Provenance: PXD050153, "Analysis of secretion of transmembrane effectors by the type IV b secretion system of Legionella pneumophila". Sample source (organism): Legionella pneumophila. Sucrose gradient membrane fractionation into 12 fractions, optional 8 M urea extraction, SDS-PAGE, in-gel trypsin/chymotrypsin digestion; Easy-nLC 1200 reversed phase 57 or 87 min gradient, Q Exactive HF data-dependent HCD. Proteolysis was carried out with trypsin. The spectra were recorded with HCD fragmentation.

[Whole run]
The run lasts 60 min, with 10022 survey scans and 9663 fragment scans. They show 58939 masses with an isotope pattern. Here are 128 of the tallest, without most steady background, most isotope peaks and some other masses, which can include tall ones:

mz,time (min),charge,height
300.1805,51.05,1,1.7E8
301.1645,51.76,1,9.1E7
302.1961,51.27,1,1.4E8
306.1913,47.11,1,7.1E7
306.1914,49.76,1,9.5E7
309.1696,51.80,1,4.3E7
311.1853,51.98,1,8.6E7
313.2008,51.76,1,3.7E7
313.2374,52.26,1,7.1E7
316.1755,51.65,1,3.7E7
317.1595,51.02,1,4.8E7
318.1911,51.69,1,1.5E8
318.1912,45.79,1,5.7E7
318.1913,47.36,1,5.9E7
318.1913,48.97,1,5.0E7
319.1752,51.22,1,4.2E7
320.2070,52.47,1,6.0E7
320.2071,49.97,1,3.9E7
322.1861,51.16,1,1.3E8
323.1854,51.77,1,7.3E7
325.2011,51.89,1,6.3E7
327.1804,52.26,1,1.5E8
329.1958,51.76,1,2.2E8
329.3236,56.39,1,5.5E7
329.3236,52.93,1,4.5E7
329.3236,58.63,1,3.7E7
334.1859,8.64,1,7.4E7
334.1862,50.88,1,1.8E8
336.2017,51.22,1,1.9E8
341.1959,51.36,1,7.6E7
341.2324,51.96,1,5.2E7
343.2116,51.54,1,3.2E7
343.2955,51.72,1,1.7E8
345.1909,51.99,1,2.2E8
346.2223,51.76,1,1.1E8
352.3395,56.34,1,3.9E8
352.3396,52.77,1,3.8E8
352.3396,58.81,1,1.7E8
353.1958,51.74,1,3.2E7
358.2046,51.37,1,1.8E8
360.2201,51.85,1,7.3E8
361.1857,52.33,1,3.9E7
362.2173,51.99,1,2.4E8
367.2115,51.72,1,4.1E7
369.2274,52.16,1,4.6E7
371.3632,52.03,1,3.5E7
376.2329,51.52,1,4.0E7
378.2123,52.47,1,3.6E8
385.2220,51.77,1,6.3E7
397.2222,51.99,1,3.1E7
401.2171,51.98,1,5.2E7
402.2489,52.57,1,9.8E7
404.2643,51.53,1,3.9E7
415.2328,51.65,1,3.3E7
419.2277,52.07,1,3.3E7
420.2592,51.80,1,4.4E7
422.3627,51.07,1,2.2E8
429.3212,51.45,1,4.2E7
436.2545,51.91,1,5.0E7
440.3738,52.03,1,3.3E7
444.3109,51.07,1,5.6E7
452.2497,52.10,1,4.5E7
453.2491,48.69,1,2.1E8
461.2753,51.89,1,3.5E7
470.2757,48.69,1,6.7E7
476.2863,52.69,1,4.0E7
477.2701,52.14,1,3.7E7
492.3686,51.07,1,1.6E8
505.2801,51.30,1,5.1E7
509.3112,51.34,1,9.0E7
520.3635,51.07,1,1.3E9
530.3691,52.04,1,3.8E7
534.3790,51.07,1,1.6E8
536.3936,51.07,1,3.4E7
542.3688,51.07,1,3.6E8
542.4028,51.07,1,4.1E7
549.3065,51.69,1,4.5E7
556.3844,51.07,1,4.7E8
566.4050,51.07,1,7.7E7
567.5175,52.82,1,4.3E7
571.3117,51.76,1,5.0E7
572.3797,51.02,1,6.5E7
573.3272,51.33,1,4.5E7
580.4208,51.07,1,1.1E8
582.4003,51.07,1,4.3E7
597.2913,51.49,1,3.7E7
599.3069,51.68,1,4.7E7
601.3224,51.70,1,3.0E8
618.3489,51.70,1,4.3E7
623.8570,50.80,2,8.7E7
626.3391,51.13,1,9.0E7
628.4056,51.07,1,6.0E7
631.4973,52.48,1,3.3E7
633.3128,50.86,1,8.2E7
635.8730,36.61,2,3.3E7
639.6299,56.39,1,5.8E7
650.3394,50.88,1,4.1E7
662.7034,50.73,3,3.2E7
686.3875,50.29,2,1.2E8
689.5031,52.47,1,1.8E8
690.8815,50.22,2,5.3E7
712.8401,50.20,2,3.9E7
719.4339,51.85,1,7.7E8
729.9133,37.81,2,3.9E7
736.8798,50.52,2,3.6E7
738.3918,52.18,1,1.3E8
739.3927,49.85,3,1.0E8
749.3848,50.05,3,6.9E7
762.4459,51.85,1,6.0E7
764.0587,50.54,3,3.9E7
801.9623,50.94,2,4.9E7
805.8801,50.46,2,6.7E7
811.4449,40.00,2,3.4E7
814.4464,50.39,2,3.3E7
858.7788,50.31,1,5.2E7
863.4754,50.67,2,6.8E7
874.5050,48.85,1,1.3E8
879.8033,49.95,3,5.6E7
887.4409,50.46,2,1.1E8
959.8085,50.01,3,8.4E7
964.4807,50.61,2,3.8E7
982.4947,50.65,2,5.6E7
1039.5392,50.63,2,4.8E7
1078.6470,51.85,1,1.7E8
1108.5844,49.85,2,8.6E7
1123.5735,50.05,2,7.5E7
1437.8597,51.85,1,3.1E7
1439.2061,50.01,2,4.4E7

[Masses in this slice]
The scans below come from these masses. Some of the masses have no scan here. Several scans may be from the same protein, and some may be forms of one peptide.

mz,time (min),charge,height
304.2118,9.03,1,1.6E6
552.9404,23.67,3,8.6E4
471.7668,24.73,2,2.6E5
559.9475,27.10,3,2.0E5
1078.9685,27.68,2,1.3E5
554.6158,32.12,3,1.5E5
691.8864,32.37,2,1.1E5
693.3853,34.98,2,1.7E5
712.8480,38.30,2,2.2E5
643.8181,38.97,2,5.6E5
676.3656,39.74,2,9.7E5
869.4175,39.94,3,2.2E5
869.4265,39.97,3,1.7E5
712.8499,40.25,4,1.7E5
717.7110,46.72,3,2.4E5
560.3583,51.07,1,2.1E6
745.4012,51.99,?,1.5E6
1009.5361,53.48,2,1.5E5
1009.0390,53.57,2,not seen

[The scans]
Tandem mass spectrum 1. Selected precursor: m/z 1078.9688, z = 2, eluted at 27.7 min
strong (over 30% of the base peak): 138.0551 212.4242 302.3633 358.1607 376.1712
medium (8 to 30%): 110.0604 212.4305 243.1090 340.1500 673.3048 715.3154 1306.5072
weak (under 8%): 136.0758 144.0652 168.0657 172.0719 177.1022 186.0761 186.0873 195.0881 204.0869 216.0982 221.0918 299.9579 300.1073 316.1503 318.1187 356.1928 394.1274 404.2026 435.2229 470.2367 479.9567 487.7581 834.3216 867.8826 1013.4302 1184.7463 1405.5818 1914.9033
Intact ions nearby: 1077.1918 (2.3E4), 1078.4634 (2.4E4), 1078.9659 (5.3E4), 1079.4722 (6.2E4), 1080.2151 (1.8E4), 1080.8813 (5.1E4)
Ranked matches: unassigned

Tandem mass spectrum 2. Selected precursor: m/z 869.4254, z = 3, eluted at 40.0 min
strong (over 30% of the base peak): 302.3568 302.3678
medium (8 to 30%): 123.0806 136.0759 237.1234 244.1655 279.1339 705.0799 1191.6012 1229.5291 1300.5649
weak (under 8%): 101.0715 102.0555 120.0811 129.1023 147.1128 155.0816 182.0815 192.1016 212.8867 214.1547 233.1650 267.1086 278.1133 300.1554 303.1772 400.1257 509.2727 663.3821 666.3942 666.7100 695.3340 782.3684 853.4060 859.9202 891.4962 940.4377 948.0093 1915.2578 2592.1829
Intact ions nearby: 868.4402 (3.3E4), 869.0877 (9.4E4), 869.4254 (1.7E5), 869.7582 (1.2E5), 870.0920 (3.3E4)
Ranked matches:
1. EHIGLIDINGEIADSSSASADNFTK selected as M+2 (very high, 99%)
From: S49 family peptidase (sppA, A0A378K8U2)
Peak labels: a1 at 102.06, immonium F at 120.08, y1-H2O at 129.10, y1 at 147.11, b2 at 267.11, int GEI at 300.16, y4 at 509.27, b6 at 663.38, y6 at 695.33, y7 at 782.37, y8 at 853.41, b8 at 891.50, y9 at 940.44, b11 at 1191.60, y12 at 1229.53, y13 at 1300.56

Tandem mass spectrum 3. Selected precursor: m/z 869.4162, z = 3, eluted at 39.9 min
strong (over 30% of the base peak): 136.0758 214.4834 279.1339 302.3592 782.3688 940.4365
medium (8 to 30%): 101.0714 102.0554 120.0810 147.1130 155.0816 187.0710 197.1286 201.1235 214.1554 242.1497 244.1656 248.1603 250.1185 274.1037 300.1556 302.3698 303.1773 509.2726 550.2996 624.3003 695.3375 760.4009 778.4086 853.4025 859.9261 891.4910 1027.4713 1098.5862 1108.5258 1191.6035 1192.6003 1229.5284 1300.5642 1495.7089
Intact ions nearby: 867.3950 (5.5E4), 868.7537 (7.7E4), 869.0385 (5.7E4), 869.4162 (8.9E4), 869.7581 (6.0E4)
Ranked matches:
1. EHIGLIDIN[Deamidated]GEIADSSSASADNFTK selected as M+1 (high, 85%)
2. another sequence or form (very low, 15%)
From: S49 family peptidase (sppA, A0A378K8U2)
Peak labels: a1 at 102.06, immonium F at 120.08, y1 at 147.11, y2 at 248.16, int ADS at 274.10, int GEI at 300.16, y4 at 509.27, b5 at 550.30, y5 at 624.30, y6 at 695.34, b7-H2O at 760.40, b7 at 778.41, y7 at 782.37, y8 at 853.40, b8 at 891.49, y9 at 940.44, y10 at 1027.47, y12 at 1229.53, y13 at 1300.56

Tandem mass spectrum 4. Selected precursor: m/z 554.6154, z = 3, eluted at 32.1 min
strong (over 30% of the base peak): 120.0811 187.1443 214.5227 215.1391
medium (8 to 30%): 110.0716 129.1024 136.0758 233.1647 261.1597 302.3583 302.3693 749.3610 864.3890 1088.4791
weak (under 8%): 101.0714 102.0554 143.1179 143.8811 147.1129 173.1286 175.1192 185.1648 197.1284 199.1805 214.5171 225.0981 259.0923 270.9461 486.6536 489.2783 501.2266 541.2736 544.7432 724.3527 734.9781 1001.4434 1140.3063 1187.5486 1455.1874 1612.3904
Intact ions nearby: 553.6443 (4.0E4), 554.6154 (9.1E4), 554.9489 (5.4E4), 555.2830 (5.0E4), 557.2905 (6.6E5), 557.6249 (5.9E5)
Ranked matches:
1. TLLFVSHDMETVNR (very high, 99%)
From: Polysaccharide ABC transporter, ATP binding protein (lpg0773, Q5ZXF8)
Peak labels: immonium E at 102.06, immonium H at 110.07, immonium F at 120.08, y1 at 175.12, a2 at 187.14, b2-H2O at 197.13, b2 at 215.14, int SH at 225.10, int LF-CO at 233.16, int LF at 261.16, y4 at 489.28, y8 2+ at 501.23, y9 2+ at 544.74, y12 2+ at 724.35, y6 at 749.36, y7 at 864.39, y8 at 1001.44, y9 at 1088.48, y10 at 1187.55

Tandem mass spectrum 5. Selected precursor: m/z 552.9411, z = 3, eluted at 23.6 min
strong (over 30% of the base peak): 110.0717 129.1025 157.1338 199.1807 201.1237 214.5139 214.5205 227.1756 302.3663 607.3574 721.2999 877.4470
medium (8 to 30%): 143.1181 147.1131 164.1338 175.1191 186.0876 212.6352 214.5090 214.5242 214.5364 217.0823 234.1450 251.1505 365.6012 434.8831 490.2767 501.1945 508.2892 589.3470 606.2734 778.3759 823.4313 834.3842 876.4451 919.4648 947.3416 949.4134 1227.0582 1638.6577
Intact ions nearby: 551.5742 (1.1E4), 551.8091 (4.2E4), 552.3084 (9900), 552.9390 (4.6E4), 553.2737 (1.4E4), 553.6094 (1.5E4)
Ranked matches:
1. LHGSLVTDIDENESK (very high, 99%)
From: Two component histidine kinase, GGDEF domain protein/EAL domain protein (csrD, A0A378K697)
Peak labels: immonium H at 110.07, y1-H2O at 129.10, y1 at 147.11, y2 at 234.15, b2 at 251.15, b5-H2O at 490.28, b5 at 508.29, b6-H2O at 589.35, y5 at 606.27, b6 at 607.36, y6 at 721.30, b8 at 823.43, y7 at 834.38, y8 at 949.41

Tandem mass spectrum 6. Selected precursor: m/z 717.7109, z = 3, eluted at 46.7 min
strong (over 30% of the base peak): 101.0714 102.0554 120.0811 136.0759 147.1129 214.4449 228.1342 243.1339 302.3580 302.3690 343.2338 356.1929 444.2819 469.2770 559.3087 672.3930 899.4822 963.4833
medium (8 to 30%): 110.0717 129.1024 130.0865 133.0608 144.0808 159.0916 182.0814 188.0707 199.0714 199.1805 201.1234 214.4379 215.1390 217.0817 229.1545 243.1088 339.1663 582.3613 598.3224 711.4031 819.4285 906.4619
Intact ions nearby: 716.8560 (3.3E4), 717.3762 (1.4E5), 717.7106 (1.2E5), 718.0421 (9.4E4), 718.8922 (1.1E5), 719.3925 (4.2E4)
Ranked matches:
1. LNQIIEFSELGSM[Oxidation]IDTPVK selected as M+1 (very high, 99%)
From: Polysaccharide ABC transporter, ATP binding protein (lpg0773, Q5ZXF8)
Peak labels: immonium Q at 101.07, immonium E at 102.06, immonium F at 120.08, y1-H2O at 129.10, y1-NH3 at 130.09, y1 at 147.11, int SE-H2O at 199.07, int IE-CO at 215.14, int SE at 217.08, b2 at 228.13, y2-NH3 at 229.15, int NQ at 243.11, int IE at 243.13, b3-NH3 at 339.17, y3 at 343.23, b3 at 356.19, y4 at 444.28, b4 at 469.28, y5 at 559.31, b5 at 582.36, y6 at 672.39, b6 at 711.40, y7 at 819.43, y9-CH4SO at 899.48, y8 at 906.46, y9 at 963.48

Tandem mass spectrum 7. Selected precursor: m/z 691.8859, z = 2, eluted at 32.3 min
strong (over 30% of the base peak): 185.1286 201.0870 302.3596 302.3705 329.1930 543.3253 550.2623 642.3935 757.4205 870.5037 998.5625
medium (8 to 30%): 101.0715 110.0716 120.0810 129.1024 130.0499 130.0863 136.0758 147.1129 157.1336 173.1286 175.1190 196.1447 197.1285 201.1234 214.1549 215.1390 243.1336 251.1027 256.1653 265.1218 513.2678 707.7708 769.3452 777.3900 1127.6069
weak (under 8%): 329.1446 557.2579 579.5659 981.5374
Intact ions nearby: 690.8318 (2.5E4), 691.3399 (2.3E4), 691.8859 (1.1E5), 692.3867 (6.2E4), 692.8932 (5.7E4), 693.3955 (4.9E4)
Ranked matches:
1. LAAEQIDVTLPGR (very high, 99%)
From: Phenylalanine--tRNA ligase alpha subunit (pheS, Q5ZS08)
Peak labels: immonium Q at 101.07, a2 at 157.13, int VT-CO at 173.13, y1 at 175.12, b2 at 185.13, int TL-H2O at 197.13, int AE at 201.09, int VT at 201.12, int TL at 215.14, b3 at 256.17, int AEQ at 329.14, y3 at 329.19, b5 at 513.27, y5 at 543.33, y6 at 642.39, y7 at 757.42, y8 at 870.50, y9-NH3 at 981.54, y9 at 998.56, y10 at 1127.61

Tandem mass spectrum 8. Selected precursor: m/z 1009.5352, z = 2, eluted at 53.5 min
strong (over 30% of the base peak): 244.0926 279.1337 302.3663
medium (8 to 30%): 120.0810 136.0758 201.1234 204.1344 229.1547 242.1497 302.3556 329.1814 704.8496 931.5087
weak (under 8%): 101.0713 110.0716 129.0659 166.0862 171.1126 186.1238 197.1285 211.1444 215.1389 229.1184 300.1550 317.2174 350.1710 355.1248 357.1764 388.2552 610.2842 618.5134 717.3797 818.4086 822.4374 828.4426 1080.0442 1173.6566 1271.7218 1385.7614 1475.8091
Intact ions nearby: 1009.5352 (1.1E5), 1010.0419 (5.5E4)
Ranked matches:
1. GADLQFNVQLTLEEAAIGK selected as M+1 (very high, 98%)
From: Chaperone protein DnaJ (dnaJ, P50025)
Peak labels: a2 at 101.07, immonium F at 120.08, b2 at 129.07, y2-H2O at 186.12, y2 at 204.13, int AIG at 242.15, b3 at 244.09, int ADL at 300.16, y3 at 317.22, a4 at 329.18, b4 at 357.18, y4 at 388.26, y7 at 717.38, y15-NH3 2+ at 822.44, y9 at 931.51, y12 at 1271.72, y13 at 1385.76

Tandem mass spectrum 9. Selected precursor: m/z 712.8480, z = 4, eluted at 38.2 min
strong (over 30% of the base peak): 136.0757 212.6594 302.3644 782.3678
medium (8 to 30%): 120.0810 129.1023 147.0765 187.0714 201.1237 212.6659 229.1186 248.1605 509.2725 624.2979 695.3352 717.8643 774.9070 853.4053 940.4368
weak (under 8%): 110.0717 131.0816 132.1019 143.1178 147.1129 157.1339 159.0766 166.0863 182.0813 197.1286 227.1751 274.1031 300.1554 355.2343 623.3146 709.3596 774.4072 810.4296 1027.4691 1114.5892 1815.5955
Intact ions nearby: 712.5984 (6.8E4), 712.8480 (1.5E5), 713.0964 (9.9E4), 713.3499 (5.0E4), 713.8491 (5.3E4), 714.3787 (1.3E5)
Ranked matches:
1. DKEHIGLIDINGEIADSSSASADNFTK selected as M+1 (high, 90%)
From: S49 family peptidase (sppA, A0A378K8U2)
Peak labels: immonium H at 110.07, immonium F at 120.08, y1-H2O at 129.10, y1 at 147.11, y2 at 248.16, int ADS at 274.10, int GEI at 300.16, y4 at 509.27, b5 at 623.31, y5 at 624.30, y6 at 695.34, b13 2+ at 717.86, b14 2+ at 774.41, b14 2+ isotope at 774.91, y7 at 782.37, y8 at 853.41, y9 at 940.44, y10 at 1027.47

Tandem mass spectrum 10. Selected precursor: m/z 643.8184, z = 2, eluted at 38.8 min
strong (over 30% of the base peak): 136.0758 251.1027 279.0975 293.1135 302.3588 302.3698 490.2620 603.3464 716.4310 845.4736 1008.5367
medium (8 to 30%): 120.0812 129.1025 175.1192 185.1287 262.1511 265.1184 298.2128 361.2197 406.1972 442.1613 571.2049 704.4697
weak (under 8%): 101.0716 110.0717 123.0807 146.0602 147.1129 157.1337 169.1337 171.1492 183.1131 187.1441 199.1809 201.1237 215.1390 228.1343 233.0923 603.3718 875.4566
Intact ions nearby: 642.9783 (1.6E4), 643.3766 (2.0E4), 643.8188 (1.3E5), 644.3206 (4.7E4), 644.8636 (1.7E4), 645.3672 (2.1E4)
Ranked matches:
1. DYYELLEVSR (very high, 99%)
From: Chaperone protein DnaJ (dnaJ, P50025)
Peak labels: immonium Y at 136.08, y1 at 175.12, a2 at 251.10, y2 at 262.15, int YE-CO at 265.12, b2 at 279.10, int YE at 293.11, y3 at 361.22, int YEL at 406.20, b3 at 442.16, y4 at 490.26, b4 at 571.20, y5 at 603.35, y6 at 716.43, y7 at 845.47, y8 at 1008.54

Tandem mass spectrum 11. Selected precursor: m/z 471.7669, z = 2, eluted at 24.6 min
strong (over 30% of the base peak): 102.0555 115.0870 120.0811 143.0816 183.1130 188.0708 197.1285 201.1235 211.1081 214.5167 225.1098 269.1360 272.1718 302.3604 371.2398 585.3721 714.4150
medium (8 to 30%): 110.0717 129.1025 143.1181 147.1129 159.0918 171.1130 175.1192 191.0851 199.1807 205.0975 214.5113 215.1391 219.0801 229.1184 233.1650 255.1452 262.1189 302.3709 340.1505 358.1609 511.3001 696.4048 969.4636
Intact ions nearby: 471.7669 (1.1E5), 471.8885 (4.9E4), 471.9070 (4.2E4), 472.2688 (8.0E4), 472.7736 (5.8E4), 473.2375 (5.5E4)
Ranked matches:
1. EVEITVPR (very high, 99%)
From: Chaperone protein DnaJ (dnaJ, P50025)
Peak labels: a1 at 102.06, y1 at 175.12, int VP at 197.13, a2 at 201.12, b2-H2O at 211.11, int IT at 215.14, b2 at 229.12, y2-NH3 at 255.15, y2 at 272.17, b3-H2O at 340.15, b3 at 358.16, y3 at 371.24, y5 at 585.37, y6-H2O at 696.40, y6 at 714.42

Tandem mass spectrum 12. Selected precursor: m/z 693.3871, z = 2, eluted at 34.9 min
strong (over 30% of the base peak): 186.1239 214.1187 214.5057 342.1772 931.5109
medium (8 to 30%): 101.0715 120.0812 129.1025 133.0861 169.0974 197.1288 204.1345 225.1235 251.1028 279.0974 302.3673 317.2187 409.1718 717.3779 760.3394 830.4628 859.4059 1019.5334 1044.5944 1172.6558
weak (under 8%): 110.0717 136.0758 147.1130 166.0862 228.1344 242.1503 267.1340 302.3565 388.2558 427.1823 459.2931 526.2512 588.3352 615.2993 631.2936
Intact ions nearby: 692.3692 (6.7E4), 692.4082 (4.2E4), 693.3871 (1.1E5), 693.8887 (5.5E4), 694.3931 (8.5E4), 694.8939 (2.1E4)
Ranked matches:
1. NVQLTLEEAAIGK (very high, 99%)
From: Chaperone protein DnaJ (dnaJ, P50025)
Peak labels: immonium Q at 101.07, y1-H2O at 129.10, y1 at 147.11, a2 at 186.12, y2 at 204.13, b2 at 214.12, int VQ at 228.13, int QL at 242.15, y3 at 317.22, b3 at 342.18, y4 at 388.26, y5 at 459.29, y6 at 588.34, y7 at 717.38, y8 at 830.46, y9 at 931.51, y10 at 1044.59, y11 at 1172.66

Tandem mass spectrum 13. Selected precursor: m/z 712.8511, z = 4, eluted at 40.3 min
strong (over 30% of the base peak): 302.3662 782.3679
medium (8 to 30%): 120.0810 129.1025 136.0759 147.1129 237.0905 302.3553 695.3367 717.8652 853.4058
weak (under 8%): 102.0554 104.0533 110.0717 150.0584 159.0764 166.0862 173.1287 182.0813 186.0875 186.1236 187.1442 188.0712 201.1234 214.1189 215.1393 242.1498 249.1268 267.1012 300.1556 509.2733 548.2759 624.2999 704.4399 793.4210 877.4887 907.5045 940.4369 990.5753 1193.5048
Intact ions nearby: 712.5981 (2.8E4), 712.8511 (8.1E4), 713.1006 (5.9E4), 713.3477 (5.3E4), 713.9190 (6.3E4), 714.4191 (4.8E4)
Ranked matches:
1. DKEHIGLIDINGEIADSSSASADNFTK selected as M+1 (high, 90%)
From: S49 family peptidase (sppA, A0A378K8U2)
Peak labels: immonium E at 102.06, immonium H at 110.07, immonium F at 120.08, y1-H2O at 129.10, y1 at 147.11, int GEI at 300.16, y4 at 509.27, y5 at 624.30, y6 at 695.34, b13 2+ at 717.87, y7 at 782.37, b7 at 793.42, y8 at 853.41, y9 at 940.44

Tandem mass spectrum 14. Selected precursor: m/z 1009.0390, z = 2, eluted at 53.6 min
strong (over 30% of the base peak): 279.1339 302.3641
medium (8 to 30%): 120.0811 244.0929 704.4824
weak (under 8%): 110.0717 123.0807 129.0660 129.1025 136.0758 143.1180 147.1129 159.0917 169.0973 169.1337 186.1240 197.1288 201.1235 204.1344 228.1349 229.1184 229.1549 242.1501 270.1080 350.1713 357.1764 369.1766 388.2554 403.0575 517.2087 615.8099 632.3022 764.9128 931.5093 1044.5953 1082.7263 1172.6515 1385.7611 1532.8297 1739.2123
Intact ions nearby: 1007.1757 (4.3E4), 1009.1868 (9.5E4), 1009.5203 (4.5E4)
Against scan 12, the neutral mass is about 631.30 Da heavier. The peaks in common include that scan's y1, y2, y4, y9, y10 and y11.
Ranked matches:
1. GADLQFNVQLTLEEAAIGK (very high, 99%)
From: Chaperone protein DnaJ (dnaJ, P50025)
Peak labels: immonium F at 120.08, b2 at 129.07, y1-H2O at 129.10, y1 at 147.11, y2-H2O at 186.12, y2 at 204.13, int AIG at 242.15, b3 at 244.09, b4 at 357.18, y4 at 388.26, b6 at 632.30, y9 at 931.51, y10 at 1044.60, y11 at 1172.65, y13 at 1385.76, y14 at 1532.83

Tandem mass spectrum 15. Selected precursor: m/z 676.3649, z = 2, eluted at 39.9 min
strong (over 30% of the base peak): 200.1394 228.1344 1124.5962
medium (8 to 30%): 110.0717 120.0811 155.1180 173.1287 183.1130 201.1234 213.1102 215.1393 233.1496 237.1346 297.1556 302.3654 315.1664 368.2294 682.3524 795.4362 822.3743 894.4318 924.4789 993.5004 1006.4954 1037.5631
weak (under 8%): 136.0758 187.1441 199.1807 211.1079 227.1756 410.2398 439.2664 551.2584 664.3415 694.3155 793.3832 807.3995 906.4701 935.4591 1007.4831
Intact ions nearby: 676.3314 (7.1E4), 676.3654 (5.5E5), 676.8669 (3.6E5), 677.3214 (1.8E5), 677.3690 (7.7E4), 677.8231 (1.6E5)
Ranked matches:
1. NLSLEINEAHVL (very high, 99%)
From: Two component histidine kinase, GGDEF domain protein/EAL domain protein (csrD, A0A378K697)
Peak labels: immonium H at 110.07, int LS-CO at 173.13, int LS-H2O at 183.11, a2 at 200.14, int LS at 201.12, b2-NH3 at 211.11, b2 at 228.13, int HV at 237.13, b3-H2O at 297.16, b3 at 315.17, y3 at 368.23, b4-H2O at 410.24, y4 at 439.27, y6-H2O at 664.34, y6 at 682.35, y7 at 795.44, y8-H2O at 906.47, y8 at 924.48, y9 at 1037.56, y10 at 1124.60

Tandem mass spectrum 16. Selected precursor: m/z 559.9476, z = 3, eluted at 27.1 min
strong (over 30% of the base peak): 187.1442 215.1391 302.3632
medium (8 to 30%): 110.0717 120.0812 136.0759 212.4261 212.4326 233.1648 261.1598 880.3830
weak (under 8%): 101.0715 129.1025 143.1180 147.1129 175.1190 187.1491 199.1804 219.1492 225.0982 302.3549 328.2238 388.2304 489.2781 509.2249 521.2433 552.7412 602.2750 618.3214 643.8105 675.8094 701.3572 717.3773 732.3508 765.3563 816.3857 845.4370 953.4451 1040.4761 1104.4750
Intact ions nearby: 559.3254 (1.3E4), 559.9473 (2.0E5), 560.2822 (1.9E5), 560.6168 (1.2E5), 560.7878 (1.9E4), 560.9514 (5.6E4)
Against scan 4, this peptide measures about 16.00 Da heavier. Shared peaks include scan 4's b2, y1 and y4. Moved by the same mass, divided by the ion's charge: that scan's y6 to 765.36, y7 to 880.38, y8 2+ to 509.22, y9 to 1104.48, y9 2+ to 552.74.
Ranked matches:
1. TLLFVSHDM[Oxidation]ETVNR (very high, 99%)
From: Polysaccharide ABC transporter, ATP binding protein (lpg0773, Q5ZXF8)
Peak labels: immonium H at 110.07, immonium F at 120.08, y1 at 175.12, a2 at 187.14, b2 at 215.14, int SH at 225.10, int LF-CO at 233.16, int LF at 261.16, b3 at 328.22, y3 at 388.23, y4 at 489.28, y8 2+ at 509.22, y9 2+ at 552.74, y10 2+ at 602.28, y5 at 618.32, y11-CH4SO 2+ at 643.81, y11 2+ at 675.81, y6-CH4SO at 701.36, y12 2+ at 732.35, y6 at 765.36, y7-CH4SO at 816.39, y7 at 880.38, y8-CH4SO at 953.45, y9-CH4SO at 1040.48, y9 at 1104.48

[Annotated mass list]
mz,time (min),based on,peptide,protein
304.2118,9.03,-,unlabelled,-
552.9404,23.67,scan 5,LHGSLVTDIDENESK,csrD
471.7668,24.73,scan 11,EVEITVPR,dnaJ
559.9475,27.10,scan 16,TLLFVSHDM[Oxidation]ETVNR,"Polysaccharide ABC transporter, ATP binding protein (Q5ZXF8)"
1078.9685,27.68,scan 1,unlabelled,-
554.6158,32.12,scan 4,TLLFVSHDMETVNR,"Polysaccharide ABC transporter, ATP binding protein (Q5ZXF8)"
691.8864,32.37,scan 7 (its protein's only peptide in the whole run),LAAEQIDVTLPGR,pheS (rests on one peptide)
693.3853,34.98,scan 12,NVQLTLEEAAIGK,dnaJ
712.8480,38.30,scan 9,DKEHIGLIDINGEIADSSSASADNFTK selected as M+1,sppA
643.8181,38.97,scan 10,DYYELLEVSR,dnaJ
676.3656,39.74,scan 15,NLSLEINEAHVL,csrD
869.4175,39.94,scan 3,EHIGLIDIN[Deamidated]GEIADSSSASADNFTK selected as M+1,sppA
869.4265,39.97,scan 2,EHIGLIDINGEIADSSSASADNFTK selected as M+2,sppA
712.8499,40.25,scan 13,DKEHIGLIDINGEIADSSSASADNFTK selected as M+1,sppA
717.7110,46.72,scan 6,LNQIIEFSELGSM[Oxidation]IDTPVK selected as M+1,"Polysaccharide ABC transporter, ATP binding protein (Q5ZXF8)"
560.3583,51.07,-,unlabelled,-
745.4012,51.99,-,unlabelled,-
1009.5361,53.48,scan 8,GADLQFNVQLTLEEAAIGK selected as M+1,dnaJ
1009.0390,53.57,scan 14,GADLQFNVQLTLEEAAIGK,dnaJ

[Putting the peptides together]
- Scans 2, 3, 9 and 13: 2 peptides of S49 family peptidase (sppA, A0A378K8U2). These scans cover residues 65-91 of its 318 residues.
- Scans 4, 6 and 16: 2 peptides of Polysaccharide ABC transporter, ATP binding protein (lpg0773, Q5ZXF8). These scans cover residues 165-183 and 236-249 of its 474 residues.
- Scans 5 and 15: 2 peptides of Two component histidine kinase, GGDEF domain protein/EAL domain protein (csrD, A0A378K697). These scans cover residues 517-528 and 573-587 of its 639 residues.
- Scans 8, 10, 11, 12 and 14: 4 peptides of Chaperone protein DnaJ (dnaJ, P50025). These scans cover residues 5-14 and 118-144 of its 379 residues.